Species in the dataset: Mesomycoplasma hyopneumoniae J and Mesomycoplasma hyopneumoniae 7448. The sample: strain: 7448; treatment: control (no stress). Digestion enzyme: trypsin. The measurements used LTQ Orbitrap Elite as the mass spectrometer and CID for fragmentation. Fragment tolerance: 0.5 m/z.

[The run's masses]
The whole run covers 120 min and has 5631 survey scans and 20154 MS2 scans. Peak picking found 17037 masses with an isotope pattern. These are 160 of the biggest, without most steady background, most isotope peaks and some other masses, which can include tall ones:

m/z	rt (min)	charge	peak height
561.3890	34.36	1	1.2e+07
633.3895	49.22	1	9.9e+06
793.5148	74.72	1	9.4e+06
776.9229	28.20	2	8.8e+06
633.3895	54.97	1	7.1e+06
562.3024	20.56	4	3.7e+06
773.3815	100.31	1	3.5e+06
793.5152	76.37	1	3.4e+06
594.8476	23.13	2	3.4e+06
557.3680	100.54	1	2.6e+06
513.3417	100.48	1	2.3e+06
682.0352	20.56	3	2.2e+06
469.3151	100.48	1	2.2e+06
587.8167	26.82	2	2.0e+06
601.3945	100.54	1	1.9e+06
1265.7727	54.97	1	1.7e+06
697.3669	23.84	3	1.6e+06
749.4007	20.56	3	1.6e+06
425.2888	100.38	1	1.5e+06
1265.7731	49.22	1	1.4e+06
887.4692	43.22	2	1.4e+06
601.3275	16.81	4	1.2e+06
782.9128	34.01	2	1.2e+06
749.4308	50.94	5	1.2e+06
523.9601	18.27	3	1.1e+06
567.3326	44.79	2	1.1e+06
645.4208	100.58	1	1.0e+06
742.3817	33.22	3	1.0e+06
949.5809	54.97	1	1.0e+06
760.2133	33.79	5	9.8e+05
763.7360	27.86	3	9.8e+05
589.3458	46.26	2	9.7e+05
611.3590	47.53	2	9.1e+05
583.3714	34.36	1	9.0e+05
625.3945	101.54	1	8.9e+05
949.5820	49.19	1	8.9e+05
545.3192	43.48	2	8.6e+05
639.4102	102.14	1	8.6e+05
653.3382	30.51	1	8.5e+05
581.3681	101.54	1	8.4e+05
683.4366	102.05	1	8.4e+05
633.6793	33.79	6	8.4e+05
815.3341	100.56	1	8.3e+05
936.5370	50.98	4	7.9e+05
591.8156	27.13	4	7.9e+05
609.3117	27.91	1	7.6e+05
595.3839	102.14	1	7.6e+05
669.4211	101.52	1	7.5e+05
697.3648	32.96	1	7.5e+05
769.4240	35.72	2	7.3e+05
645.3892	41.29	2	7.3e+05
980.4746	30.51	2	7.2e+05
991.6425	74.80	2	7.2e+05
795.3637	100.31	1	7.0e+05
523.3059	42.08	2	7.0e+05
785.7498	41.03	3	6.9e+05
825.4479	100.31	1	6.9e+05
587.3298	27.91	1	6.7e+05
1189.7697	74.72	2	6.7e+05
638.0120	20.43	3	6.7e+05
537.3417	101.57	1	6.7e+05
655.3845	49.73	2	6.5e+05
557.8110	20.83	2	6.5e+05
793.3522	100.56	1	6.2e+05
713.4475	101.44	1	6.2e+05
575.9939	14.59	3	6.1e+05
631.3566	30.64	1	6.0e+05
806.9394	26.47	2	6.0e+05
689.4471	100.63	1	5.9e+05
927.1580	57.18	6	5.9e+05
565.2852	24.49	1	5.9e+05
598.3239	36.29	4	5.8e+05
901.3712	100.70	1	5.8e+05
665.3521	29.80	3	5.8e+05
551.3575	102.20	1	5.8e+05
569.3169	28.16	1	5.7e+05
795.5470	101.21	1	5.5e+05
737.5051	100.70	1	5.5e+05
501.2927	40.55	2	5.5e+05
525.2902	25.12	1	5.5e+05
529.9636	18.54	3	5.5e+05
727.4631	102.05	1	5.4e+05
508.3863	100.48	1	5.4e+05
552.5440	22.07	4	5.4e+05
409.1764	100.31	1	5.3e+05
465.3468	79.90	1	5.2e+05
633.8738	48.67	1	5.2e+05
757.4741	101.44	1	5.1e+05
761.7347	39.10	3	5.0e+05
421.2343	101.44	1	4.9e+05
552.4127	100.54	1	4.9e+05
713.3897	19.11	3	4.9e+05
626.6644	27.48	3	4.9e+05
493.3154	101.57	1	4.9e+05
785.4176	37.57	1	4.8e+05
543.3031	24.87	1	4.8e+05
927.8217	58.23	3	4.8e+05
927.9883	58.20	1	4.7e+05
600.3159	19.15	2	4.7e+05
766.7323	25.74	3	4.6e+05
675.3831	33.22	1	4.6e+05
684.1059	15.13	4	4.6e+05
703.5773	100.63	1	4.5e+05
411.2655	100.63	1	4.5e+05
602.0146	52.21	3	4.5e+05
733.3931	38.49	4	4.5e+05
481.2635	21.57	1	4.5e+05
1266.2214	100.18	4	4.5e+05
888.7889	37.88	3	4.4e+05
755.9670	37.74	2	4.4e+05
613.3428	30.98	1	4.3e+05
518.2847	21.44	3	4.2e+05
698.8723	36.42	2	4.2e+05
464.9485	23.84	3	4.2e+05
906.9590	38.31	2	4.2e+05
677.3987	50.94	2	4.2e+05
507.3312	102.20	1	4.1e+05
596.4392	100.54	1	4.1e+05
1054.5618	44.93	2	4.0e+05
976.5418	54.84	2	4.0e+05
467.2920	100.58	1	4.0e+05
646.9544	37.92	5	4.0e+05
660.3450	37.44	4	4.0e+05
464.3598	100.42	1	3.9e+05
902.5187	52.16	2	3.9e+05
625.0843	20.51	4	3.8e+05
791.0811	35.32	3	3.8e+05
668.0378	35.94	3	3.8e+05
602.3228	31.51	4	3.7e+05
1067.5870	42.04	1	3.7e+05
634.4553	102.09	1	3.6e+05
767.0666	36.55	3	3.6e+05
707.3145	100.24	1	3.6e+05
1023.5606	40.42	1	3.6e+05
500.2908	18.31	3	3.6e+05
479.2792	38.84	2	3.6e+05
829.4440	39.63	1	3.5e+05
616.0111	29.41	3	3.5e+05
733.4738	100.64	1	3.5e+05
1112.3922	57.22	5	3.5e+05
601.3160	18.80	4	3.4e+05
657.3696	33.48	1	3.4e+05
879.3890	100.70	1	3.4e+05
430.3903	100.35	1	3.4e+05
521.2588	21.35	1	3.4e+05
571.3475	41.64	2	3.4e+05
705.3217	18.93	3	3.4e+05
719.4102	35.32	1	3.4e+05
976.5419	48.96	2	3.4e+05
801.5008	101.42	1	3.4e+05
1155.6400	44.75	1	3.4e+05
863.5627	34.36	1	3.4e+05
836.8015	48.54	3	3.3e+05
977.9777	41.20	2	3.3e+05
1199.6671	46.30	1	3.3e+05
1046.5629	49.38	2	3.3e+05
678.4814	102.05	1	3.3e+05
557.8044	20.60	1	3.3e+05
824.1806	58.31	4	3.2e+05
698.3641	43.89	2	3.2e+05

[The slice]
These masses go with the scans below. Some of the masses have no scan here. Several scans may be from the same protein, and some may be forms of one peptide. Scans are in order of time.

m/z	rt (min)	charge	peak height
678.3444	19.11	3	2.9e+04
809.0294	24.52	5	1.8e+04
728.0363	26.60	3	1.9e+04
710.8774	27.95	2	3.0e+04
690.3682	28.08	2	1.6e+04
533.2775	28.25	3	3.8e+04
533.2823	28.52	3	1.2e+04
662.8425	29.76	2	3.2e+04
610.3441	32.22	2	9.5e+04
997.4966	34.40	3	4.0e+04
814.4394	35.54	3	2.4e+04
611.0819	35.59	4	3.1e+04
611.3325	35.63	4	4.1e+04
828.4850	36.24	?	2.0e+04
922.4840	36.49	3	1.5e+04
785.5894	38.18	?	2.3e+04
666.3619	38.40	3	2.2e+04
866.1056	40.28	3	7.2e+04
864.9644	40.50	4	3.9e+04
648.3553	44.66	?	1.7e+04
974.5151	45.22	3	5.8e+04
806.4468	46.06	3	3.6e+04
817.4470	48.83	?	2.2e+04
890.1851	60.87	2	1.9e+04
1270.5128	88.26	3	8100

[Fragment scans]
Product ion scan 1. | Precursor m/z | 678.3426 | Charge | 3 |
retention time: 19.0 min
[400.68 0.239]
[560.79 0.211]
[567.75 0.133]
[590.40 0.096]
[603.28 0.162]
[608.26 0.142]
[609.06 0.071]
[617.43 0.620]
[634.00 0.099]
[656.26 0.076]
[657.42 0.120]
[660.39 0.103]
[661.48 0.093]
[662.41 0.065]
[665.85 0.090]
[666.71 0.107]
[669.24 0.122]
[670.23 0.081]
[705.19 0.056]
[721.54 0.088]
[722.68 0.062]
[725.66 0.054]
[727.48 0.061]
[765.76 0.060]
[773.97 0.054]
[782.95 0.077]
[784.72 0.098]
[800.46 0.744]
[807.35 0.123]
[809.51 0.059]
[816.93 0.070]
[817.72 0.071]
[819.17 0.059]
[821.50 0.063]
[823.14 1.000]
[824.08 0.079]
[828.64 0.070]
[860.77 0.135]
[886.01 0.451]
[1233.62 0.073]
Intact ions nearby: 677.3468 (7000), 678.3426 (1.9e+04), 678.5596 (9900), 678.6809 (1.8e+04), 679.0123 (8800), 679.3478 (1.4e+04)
Suggested sequence: YVDTNNRQEIPLSPMQK
How sure: 0.90
Source protein: DUF1410 domain-containing protein (mhp447, Q600K8)
Peak identities:
* 800.46 = y7
* 617.43 = b10^2
* 886.01 = y15^2
* 400.68 = y7^2
* 560.79 = b9^2
* 608.26 = b10-H2O^2
* 590.40 = y5
* 665.85 = b11^2
* 1233.62 = b10
* 828.64 = y14^2
* 765.76 = b13^2

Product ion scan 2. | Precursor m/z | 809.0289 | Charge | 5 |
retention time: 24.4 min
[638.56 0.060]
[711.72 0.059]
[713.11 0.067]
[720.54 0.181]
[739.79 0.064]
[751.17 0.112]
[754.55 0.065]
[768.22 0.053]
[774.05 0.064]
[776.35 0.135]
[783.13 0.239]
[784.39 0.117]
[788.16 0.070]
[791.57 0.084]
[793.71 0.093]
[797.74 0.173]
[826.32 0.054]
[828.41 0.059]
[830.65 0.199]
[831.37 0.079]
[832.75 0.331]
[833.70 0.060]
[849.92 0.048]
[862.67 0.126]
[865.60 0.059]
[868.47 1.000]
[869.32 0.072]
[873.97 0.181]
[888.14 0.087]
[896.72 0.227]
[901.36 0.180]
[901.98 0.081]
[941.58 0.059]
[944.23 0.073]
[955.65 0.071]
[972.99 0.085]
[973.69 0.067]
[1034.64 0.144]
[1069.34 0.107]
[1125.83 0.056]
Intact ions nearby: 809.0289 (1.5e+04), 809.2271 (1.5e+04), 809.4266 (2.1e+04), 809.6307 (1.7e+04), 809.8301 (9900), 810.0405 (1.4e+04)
Suggested sequence: IKEVDNQNPSSQVLVEKNNLQVSSDNQNKATPYVLK
How sure: 0.90
Source protein: a variant or close relative of DUF1410 domain-containing protein (mhp447, Q600K8)
Peak identities:
* 868.47 = y23^3
* 832.75 = y15^2
* 783.13 = y14^2
* 896.72 = y16^2
* 830.65 = y22^3
* 720.54 = y6 or b13^2
* 901.36 = y24^3 or y8-H2O
* 797.74 = y21^3
* 1069.34 = b19^2
* 793.71 = b21^3
* 972.99 = y26^3
* 791.57 = y7
* 941.58 = b8

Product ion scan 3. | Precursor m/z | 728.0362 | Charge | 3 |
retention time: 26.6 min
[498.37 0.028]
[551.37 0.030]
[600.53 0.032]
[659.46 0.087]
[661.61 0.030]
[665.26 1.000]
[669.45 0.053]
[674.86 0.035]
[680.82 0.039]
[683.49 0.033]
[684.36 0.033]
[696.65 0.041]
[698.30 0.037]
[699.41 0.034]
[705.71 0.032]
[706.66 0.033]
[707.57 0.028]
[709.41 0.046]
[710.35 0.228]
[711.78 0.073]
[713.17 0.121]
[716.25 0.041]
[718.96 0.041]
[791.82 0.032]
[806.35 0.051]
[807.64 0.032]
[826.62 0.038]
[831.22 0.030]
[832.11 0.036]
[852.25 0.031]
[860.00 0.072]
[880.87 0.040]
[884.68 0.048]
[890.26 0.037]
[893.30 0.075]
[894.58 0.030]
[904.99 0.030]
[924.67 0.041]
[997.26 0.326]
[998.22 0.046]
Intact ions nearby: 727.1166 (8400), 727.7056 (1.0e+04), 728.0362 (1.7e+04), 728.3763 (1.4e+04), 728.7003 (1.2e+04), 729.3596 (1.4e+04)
Suggested sequence: STPEN(+0.98)EFKNLKVEFDQQK
How sure: 0.35
Lower-ranked matches: STPENEFKNLKVEFDQQK with an M+1 precursor - 0.15
The 1 Da shift has two readings: isotope or deamidation.
Source protein: a variant or close relative of DUF1410 domain-containing protein (mhp447, Q600K8), if the peptide is right
Peak identities (top candidate):
* 665.26 = y5
* 997.26 = y16^2
* 659.46 = b6 or y16-H2O^3
* 893.30 = y7
* 806.35 = b7

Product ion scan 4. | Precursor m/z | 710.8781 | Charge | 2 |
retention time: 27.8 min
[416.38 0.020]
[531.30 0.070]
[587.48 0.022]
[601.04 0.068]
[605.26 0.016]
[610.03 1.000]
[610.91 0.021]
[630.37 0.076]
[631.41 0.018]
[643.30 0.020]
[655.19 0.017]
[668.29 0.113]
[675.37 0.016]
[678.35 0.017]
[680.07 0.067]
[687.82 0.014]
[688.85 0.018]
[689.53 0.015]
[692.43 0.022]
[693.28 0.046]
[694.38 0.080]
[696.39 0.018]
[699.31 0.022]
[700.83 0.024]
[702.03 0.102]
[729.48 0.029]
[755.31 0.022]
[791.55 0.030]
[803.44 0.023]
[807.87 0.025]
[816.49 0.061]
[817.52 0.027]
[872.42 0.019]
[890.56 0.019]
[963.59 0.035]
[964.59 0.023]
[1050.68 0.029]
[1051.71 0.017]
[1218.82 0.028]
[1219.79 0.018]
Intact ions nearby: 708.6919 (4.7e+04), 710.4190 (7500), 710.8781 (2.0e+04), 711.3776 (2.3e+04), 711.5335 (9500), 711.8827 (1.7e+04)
Suggested sequence: TTPASFSVVDIQR
How sure: 0.99
Source protein: DUF1410 domain-containing protein (mhp447, Q600K8)
Peak identities:
* 610.03 = y11^2
* 702.03 = precursor-H2O^2
* 630.37 = y5
* 531.30 = y4
* 816.49 = y7
* 963.59 = y8
* 791.55 = b8
* 729.48 = y6
* 1050.68 = y9
* 817.52 = y7 M+1
* 964.59 = y8 M+1
* 587.48 = b6-H2O
* 692.43 = b7
* 890.56 = b9
* 631.41 = y5 M+1
* 1051.71 = y9 M+1

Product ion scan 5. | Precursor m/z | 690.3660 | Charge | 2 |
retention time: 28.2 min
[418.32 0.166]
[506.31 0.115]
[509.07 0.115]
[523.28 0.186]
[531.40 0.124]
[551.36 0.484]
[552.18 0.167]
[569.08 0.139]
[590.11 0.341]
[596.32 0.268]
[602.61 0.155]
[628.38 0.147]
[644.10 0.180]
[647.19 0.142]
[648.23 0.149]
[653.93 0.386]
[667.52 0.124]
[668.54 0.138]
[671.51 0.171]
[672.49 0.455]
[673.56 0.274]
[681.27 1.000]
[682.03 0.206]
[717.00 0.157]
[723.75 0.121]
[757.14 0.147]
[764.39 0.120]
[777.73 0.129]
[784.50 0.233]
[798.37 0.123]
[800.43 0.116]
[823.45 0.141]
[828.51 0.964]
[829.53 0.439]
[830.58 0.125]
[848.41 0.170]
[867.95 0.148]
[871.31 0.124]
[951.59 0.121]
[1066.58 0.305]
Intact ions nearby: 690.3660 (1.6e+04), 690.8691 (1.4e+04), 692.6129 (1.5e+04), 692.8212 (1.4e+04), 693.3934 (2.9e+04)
Suggested sequence: SLIDQNLSFSQK
How sure: 0.99
Source protein: DUF1410 domain-containing protein (mhp447, Q600K8)
Peak identities:
* 681.27 = precursor-H2O^2
* 1066.58 = y9
* 596.32 = y5
* 784.50 = b7
* 671.51 = b6
* 647.19 = y11^2
* 823.45 = y7
* 871.31 = b8
* 951.59 = y8

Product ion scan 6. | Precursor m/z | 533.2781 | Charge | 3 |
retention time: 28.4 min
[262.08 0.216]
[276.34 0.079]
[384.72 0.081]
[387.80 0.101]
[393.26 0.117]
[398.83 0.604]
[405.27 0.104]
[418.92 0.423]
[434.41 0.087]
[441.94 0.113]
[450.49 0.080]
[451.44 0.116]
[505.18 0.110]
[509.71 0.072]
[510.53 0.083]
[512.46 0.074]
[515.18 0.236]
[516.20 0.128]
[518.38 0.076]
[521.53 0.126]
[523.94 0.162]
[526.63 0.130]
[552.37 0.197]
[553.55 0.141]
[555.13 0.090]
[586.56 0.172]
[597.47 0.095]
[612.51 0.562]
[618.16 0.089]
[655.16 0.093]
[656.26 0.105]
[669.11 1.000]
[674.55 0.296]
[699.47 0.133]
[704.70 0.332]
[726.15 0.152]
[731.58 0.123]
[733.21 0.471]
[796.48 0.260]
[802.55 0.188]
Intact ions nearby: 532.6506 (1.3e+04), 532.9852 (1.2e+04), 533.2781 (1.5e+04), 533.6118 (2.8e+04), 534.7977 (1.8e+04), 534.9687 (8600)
Suggested sequence: FNINNKAPFFETR
How sure: 0.99
Source protein: DUF1410 domain-containing protein (mhp447, Q600K8)
Peak identities:
* 669.11 = y11^2
* 398.83 = y6^2
* 612.51 = y10^2
* 796.48 = y6
* 552.37 = y4
* 802.55 = b7
* 523.94 = b9^2
* 726.15 = y12^2
* 699.47 = y5
* 731.58 = b6
* 405.27 = y3
* 597.47 = b10^2
* 434.41 = y7^2
* 450.49 = b8^2
* 276.34 = y2

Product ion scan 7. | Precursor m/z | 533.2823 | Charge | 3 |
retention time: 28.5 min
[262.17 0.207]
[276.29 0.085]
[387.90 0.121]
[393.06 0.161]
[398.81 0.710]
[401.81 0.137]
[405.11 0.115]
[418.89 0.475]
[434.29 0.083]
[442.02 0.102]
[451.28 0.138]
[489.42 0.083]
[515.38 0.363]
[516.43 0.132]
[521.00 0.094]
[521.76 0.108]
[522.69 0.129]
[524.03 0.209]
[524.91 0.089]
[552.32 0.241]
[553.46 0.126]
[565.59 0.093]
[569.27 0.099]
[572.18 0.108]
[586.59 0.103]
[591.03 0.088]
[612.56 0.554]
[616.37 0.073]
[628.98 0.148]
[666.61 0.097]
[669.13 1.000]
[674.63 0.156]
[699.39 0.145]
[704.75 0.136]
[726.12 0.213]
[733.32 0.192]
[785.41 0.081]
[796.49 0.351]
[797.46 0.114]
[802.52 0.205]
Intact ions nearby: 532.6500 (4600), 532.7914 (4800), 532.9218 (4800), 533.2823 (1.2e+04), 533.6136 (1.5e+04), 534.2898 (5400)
Same precursor as scan 6 and at about the same time. Shared peaks include scan 6's y4, y5, y6, y6^2, y7^2, y10^2, y11^2 and y12^2.
Suggested sequence: FNINNKAPFFETR
How sure: 0.99
Source protein: DUF1410 domain-containing protein (mhp447, Q600K8)
Peak identities:
* 669.13 = y11^2
* 398.81 = y6^2
* 612.56 = y10^2
* 796.49 = y6
* 552.32 = y4
* 726.12 = y12^2
* 524.03 = b9^2
* 262.17 = b2
* 802.52 = b7
* 699.39 = y5
* 401.81 = b7^2
* 405.11 = y3
* 797.46 = y6 M+1
* 276.29 = y2
* 434.29 = y7^2
* 489.42 = b4 or y8-H2O^2

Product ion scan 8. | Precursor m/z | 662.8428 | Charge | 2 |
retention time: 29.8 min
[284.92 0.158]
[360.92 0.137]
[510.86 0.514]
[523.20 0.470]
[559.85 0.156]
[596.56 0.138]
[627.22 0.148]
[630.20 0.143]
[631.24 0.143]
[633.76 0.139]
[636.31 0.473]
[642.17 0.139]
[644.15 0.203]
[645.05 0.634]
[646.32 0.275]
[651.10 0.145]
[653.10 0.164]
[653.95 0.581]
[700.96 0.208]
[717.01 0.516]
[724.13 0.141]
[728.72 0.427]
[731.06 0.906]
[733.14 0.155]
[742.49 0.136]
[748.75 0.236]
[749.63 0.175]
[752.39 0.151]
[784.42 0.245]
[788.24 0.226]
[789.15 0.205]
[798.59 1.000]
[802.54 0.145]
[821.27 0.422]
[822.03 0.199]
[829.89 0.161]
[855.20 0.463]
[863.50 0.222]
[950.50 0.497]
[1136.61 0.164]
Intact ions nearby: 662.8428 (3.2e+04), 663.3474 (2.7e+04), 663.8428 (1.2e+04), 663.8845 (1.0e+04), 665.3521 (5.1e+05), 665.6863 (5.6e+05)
Suggested sequence: STSVSNLIDFNK
How sure: 0.99
Source protein: a variant or close relative of DUF1410 domain-containing protein (mhp447, Q600K8)
Peak identities:
* 653.95 = precursor-H2O^2
* 950.50 = y8
* 636.31 = y5
* 523.20 = y4
* 784.42 = b8-H2O
* 863.50 = y7
* 1136.61 = y10
* 559.85 = y10-H2O^2
* 802.54 = b8

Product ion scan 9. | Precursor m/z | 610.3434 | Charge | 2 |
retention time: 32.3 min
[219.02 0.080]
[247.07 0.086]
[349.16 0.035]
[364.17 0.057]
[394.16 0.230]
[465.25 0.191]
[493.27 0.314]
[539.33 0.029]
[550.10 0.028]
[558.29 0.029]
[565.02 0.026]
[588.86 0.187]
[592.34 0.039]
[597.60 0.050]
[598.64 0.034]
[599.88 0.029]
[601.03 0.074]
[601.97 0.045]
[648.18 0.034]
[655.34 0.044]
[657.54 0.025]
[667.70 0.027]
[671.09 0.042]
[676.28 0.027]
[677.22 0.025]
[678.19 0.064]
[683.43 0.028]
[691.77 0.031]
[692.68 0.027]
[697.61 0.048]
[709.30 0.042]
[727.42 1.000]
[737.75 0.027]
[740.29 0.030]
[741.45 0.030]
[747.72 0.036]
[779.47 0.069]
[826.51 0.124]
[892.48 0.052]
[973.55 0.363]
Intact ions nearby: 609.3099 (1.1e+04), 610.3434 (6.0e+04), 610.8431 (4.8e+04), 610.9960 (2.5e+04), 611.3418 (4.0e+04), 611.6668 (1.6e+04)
Suggested sequence: FVFVPEGPISK
How sure: 0.90
Source protein: DUF1410 domain-containing protein (mhp447, Q600K8)
Peak identities:
* 727.42 = y7
* 973.55 = y9
* 493.27 = b4
* 394.16 = b3
* 465.25 = a4
* 826.51 = y8
* 247.07 = b2
* 364.17 = y7^2
* 709.30 = y7-H2O

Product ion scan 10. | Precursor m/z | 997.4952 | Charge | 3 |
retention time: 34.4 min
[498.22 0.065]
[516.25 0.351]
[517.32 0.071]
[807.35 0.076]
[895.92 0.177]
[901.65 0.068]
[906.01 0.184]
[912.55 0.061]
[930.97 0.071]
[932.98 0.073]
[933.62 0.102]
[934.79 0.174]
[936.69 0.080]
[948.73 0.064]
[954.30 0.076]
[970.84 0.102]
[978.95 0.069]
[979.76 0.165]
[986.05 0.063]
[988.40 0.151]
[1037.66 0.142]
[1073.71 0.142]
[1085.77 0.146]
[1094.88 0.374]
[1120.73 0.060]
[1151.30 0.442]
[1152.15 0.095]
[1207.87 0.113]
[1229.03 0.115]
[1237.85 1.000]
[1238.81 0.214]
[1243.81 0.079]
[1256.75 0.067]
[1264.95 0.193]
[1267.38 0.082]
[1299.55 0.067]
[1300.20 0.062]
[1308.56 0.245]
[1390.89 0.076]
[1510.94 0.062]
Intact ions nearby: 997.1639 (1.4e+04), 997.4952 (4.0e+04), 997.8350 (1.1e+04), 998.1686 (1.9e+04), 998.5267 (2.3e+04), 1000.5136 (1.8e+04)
Suggested sequence: STSVSNLIDFNKSFN(+0.98)TQAEFKDPQGSK
How sure: 0.35
Lower-ranked matches: STSVSNLIDFN(+0.98)KSFNTQAEFKDPQGSK - 0.35; STSVSNLIDFNKSFNTQ(+0.98)AEFKDPQGSK - 0.10
Source protein: a variant or close relative of DUF1410 domain-containing protein (mhp447, Q600K8), if the peptide is right
Peak identities (top candidate):
* 1237.85 = b22^2
* 1151.30 = y20^2
* 1094.88 = y19^2
* 516.25 = y5
* 1308.56 = y23^2
* 1264.95 = y22^2
* 906.01 = y24^3
* 934.79 = y25^3 or b17-NH3^2
* 1037.66 = y18^2
* 1229.03 = b22-H2O^2
* 1207.87 = y21^2
* 517.32 = y5 M+1
* 978.95 = b18^2
* 1299.55 = y23-H2O^2
* 498.22 = y5-H2O

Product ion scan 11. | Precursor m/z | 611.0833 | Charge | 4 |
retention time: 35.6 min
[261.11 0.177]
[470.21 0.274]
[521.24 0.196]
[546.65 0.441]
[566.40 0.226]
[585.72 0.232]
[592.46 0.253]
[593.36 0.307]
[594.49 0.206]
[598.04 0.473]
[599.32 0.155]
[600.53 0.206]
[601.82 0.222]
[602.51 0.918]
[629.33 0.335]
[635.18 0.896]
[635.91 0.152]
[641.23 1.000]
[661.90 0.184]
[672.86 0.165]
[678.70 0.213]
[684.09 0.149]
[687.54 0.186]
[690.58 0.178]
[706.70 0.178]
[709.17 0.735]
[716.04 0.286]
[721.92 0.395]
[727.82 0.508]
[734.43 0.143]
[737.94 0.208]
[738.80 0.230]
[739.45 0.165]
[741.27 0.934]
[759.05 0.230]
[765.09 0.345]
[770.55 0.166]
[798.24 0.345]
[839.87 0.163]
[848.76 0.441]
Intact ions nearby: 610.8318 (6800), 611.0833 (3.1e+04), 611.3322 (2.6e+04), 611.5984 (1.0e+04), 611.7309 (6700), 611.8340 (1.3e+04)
Suggested sequence: MEFLPQTNTNQAIIKHFPLAK
How sure: 0.90
Source protein: DUF1410 domain-containing protein (mhp447, Q600K8)
Peak identities:
* 641.23 = y17^3
* 741.27 = y13^2
* 727.82 = y19^3
* 848.76 = y15^2
* 798.24 = y14^2
* 521.24 = b4
* 690.58 = y12^2
* 261.11 = b2

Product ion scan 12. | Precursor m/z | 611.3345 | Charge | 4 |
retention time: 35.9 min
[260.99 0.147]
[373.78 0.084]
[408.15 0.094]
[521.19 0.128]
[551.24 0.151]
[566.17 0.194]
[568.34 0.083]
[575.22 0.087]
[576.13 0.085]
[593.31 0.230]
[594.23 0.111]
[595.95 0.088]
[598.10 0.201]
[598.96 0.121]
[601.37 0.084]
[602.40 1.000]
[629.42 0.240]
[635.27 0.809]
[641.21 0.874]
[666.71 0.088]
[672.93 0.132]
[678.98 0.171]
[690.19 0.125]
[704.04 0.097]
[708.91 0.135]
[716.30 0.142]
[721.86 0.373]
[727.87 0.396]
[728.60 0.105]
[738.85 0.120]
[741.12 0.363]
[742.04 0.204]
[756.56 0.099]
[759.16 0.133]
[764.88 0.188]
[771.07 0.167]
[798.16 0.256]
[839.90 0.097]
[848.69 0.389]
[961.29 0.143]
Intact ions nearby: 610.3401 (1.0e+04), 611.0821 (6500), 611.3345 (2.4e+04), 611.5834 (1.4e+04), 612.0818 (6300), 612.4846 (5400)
Suggested sequence: MEFLPQTNTNQAIIKHFPLAK with an M+1 precursor
How sure: 0.80
Lower-ranked matches: MEFLPQTN(+0.98)TNQAIIKHFPLAK - 0.15
The 1 Da shift has two readings: isotope or deamidation.
Source protein: DUF1410 domain-containing protein (mhp447, Q600K8)
Peak identities (top candidate):
* 641.21 = y17^3
* 727.87 = y19^3
* 848.69 = y15^2
* 741.12 = y13^2
* 798.16 = y14^2
* 566.17 = y15^3
* 260.99 = b2
* 961.29 = b8 or y17^2
* 521.19 = b4
* 690.19 = y12^2
* 408.15 = b3
* 575.22 = y5

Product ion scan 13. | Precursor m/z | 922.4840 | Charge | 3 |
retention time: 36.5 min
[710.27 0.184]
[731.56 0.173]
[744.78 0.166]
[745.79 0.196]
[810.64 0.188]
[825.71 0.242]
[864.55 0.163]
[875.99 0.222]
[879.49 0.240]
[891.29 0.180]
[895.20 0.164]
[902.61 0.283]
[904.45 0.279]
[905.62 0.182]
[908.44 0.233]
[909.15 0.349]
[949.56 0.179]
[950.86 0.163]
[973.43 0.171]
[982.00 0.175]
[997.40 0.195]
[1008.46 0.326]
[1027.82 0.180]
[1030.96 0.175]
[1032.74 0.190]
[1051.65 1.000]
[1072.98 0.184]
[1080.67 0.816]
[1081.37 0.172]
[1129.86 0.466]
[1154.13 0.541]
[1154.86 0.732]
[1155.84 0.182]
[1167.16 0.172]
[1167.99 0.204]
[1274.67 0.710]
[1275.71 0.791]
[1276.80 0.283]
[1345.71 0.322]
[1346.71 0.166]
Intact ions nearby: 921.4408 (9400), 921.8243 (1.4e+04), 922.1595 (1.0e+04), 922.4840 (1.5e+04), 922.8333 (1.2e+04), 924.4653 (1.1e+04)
Suggested sequence: none found

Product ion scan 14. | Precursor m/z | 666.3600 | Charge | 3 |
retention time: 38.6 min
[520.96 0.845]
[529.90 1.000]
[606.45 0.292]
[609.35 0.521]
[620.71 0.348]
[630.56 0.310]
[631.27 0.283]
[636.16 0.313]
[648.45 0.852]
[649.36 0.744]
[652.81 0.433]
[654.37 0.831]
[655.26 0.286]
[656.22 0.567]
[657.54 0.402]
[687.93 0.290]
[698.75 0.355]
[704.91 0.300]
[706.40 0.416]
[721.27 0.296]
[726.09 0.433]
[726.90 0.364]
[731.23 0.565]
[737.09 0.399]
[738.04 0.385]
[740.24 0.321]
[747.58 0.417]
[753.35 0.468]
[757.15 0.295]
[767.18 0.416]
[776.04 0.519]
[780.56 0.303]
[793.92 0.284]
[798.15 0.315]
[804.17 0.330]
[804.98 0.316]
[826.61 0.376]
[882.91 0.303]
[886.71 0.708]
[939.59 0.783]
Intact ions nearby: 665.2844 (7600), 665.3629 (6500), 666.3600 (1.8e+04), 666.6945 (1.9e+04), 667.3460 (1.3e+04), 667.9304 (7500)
Suggested sequence: KLEIGGVEIPDLNTQAGSR
How sure: 0.80
Source protein: DUF1410 domain-containing protein (mhp447, Q600K8), if the peptide is right
Peak identities:
* 529.90 = y10^2
* 939.59 = b9
* 826.61 = b8
* 757.15 = y15^2

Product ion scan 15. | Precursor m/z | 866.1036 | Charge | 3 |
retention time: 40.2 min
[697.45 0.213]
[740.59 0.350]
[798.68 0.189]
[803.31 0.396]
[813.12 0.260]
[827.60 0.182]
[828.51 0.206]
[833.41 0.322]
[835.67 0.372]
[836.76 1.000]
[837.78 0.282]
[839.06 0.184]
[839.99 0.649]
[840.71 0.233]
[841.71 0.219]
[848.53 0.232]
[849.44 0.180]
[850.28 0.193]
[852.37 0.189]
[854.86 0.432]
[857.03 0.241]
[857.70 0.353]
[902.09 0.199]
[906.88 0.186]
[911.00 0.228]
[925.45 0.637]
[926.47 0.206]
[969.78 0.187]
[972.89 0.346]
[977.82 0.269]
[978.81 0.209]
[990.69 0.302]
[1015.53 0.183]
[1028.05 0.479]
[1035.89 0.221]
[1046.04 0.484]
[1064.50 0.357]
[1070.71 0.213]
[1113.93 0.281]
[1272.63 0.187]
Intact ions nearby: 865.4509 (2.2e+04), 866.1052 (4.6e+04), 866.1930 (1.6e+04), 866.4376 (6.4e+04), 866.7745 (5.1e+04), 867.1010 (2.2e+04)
Suggested sequence: VAIENNQASFQIENLGEATGYTVK
How sure: 0.90
Source protein: DUF1410 domain-containing protein (mhp447, Q600K8)
Peak identities:
* 836.76 = b15^2
* 925.45 = y9
* 835.67 = y15^2
* 1035.89 = y19^2
* 926.47 = y9 M+1
* 1015.53 = b19^2

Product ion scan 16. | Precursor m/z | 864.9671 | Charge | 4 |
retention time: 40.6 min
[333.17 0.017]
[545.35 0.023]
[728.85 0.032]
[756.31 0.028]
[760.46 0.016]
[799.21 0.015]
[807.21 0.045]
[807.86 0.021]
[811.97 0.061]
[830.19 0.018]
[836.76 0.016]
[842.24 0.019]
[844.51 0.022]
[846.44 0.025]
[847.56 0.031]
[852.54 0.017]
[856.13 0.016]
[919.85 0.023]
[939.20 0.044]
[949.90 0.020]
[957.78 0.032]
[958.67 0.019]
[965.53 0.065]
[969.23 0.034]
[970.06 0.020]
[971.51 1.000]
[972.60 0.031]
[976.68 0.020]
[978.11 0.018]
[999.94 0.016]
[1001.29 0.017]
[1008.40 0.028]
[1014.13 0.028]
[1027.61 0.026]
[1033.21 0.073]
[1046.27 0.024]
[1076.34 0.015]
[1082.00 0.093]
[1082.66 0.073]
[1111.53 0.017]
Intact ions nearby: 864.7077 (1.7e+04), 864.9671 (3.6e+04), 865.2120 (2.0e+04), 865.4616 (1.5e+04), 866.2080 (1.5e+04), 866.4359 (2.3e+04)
Suggested sequence: LVFGQPGFGNLSSTIKVDLAPTNQASGTPGPEKK with an M+1 precursor
How sure: 0.50
Lower-ranked matches: LVFGQPGFGN(+0.98)LSSTIKVDLAPTNQASGTPGPEKK - 0.15; LVFGQPGFGNLSSTIKVDLAPTN(+0.98)QASGTPGPEKK - 0.10; LVFGQPGFGNLSSTIKVDLAPTNQ(+0.98)ASGTPGPEKK - 0.10
Source protein: DUF1410 domain-containing protein (mhp447, Q600K8), if the peptide is right
Peak identities (top candidate):
* 971.51 = y10
* 1082.00 = y32^3
* 972.60 = y10 M+1
* 756.31 = y7
* 846.44 = b8
* 545.35 = b5

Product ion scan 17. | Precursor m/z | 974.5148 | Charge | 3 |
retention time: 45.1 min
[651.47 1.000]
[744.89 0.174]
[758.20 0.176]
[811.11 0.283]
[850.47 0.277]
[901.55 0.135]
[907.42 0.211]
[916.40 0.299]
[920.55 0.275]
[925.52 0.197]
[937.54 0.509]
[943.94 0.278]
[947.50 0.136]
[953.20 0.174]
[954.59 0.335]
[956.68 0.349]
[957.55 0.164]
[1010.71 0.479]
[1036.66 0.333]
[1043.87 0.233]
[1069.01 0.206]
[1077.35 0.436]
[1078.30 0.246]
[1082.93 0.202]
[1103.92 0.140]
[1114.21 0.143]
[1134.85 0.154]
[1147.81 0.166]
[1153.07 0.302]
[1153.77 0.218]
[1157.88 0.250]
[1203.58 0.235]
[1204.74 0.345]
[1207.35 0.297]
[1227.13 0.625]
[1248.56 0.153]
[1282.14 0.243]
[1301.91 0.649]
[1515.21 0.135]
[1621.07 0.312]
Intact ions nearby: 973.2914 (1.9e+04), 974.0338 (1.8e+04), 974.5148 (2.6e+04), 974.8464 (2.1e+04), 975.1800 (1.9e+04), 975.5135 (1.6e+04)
Suggested sequence: KVIGFGQNVTNFVDTPPAVSTINFEAR
How sure: 0.60
Source protein: DUF1410 domain-containing protein (mhp447, Q600K8), if the peptide is right
Peak identities:
* 651.47 = y12^2
* 1301.91 = y12
* 937.54 = y8
* 1204.74 = y11
* 1036.66 = y9
* 1621.07 = b15
* 811.11 = b15^2
* 943.94 = b18^2
* 850.47 = y7
* 920.55 = y8-NH3
* 925.52 = b9-H2O
* 1134.85 = b22-H2O^2

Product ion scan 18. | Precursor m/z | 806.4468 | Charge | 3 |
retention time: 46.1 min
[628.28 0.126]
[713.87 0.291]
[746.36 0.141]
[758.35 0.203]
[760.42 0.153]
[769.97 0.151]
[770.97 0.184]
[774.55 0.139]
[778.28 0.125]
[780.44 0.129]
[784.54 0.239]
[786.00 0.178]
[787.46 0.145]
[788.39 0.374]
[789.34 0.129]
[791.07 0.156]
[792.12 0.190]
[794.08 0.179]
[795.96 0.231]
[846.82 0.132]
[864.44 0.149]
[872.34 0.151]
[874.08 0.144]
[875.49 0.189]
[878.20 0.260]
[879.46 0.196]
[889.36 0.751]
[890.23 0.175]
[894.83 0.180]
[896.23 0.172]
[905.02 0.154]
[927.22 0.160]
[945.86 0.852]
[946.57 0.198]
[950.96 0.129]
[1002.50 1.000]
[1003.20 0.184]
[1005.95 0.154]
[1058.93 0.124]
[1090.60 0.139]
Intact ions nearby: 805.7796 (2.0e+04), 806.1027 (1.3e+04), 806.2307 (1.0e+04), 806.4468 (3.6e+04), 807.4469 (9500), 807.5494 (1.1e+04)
Suggested sequence: unidentified

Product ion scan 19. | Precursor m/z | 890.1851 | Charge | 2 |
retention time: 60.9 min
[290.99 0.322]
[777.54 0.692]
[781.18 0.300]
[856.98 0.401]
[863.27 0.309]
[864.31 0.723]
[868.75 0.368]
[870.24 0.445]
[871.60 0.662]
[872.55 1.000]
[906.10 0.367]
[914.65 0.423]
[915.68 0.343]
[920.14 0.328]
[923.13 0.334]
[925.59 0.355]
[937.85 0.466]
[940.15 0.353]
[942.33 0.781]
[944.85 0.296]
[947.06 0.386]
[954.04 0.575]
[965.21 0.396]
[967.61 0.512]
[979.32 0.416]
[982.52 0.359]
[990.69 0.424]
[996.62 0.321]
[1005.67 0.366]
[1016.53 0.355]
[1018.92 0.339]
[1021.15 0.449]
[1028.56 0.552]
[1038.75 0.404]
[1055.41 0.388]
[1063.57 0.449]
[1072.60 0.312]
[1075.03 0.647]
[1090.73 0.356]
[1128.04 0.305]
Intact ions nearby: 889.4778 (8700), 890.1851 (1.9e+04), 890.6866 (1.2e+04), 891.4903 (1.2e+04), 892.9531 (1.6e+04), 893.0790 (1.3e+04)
Suggested sequence: none found

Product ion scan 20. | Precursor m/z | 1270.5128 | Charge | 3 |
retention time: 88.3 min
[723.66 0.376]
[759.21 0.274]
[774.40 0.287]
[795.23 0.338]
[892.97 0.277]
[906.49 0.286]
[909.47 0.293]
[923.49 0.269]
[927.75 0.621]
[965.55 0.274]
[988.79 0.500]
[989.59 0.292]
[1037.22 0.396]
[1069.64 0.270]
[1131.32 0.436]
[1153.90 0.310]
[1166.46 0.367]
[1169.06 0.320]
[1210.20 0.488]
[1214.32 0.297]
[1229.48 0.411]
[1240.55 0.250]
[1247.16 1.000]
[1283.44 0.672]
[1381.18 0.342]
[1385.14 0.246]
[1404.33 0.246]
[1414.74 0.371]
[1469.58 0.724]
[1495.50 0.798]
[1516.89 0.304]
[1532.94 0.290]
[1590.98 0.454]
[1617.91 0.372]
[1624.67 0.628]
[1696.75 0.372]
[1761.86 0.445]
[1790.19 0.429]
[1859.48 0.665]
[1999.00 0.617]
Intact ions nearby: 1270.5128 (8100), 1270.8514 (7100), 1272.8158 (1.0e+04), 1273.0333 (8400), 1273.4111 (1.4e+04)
Suggested sequence: not identified

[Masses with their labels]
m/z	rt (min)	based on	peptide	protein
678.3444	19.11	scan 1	YVDTNNRQEIPLSPMQK	mhp447
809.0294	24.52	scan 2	IKEVDNQNPSSQVLVEKNNLQVSSDNQNKATPYVLK	a variant or close relative of mhp447
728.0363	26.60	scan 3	STPEN(+0.98)EFKNLKVEFDQQK (only a guess)	a variant or close relative of mhp447, if the peptide is right
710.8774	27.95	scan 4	TTPASFSVVDIQR	mhp447
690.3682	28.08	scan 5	SLIDQNLSFSQK	mhp447
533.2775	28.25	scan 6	FNINNKAPFFETR	mhp447
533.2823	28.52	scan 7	FNINNKAPFFETR	mhp447
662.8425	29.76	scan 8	STSVSNLIDFNK	a variant or close relative of mhp447
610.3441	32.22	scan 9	FVFVPEGPISK	mhp447
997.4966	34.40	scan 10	STSVSNLIDFNKSFN(+0.98)TQAEFKDPQGSK (only a guess)	a variant or close relative of mhp447, if the peptide is right
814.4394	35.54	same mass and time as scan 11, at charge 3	MEFLPQTNTNQAIIKHFPLAK	mhp447
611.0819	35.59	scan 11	MEFLPQTNTNQAIIKHFPLAK	mhp447
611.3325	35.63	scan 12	MEFLPQTNTNQAIIKHFPLAK with an M+1 precursor (uncertain)	mhp447
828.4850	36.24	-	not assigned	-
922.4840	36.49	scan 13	not assigned	-
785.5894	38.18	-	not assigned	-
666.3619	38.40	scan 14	KLEIGGVEIPDLNTQAGSR (uncertain)	mhp447, if the peptide is right
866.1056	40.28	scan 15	VAIENNQASFQIENLGEATGYTVK	mhp447
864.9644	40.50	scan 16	LVFGQPGFGNLSSTIKVDLAPTNQASGTPGPEKK with an M+1 precursor (only a guess)	mhp447, if the peptide is right
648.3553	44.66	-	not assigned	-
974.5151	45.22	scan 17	KVIGFGQNVTNFVDTPPAVSTINFEAR (uncertain)	mhp447, if the peptide is right
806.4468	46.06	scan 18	not assigned	-
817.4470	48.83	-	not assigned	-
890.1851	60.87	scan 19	not assigned	-
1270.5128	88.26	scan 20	not assigned	-

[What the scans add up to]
- Scans 1, 2, 4, 5, 6, 7, 8, 9, 11, 12 and 15: 9 peptides of DUF1410 domain-containing protein (mhp447, Q600K8) or of its close relatives. Scans 3, 10, 14, 16 and 17 may belong here too.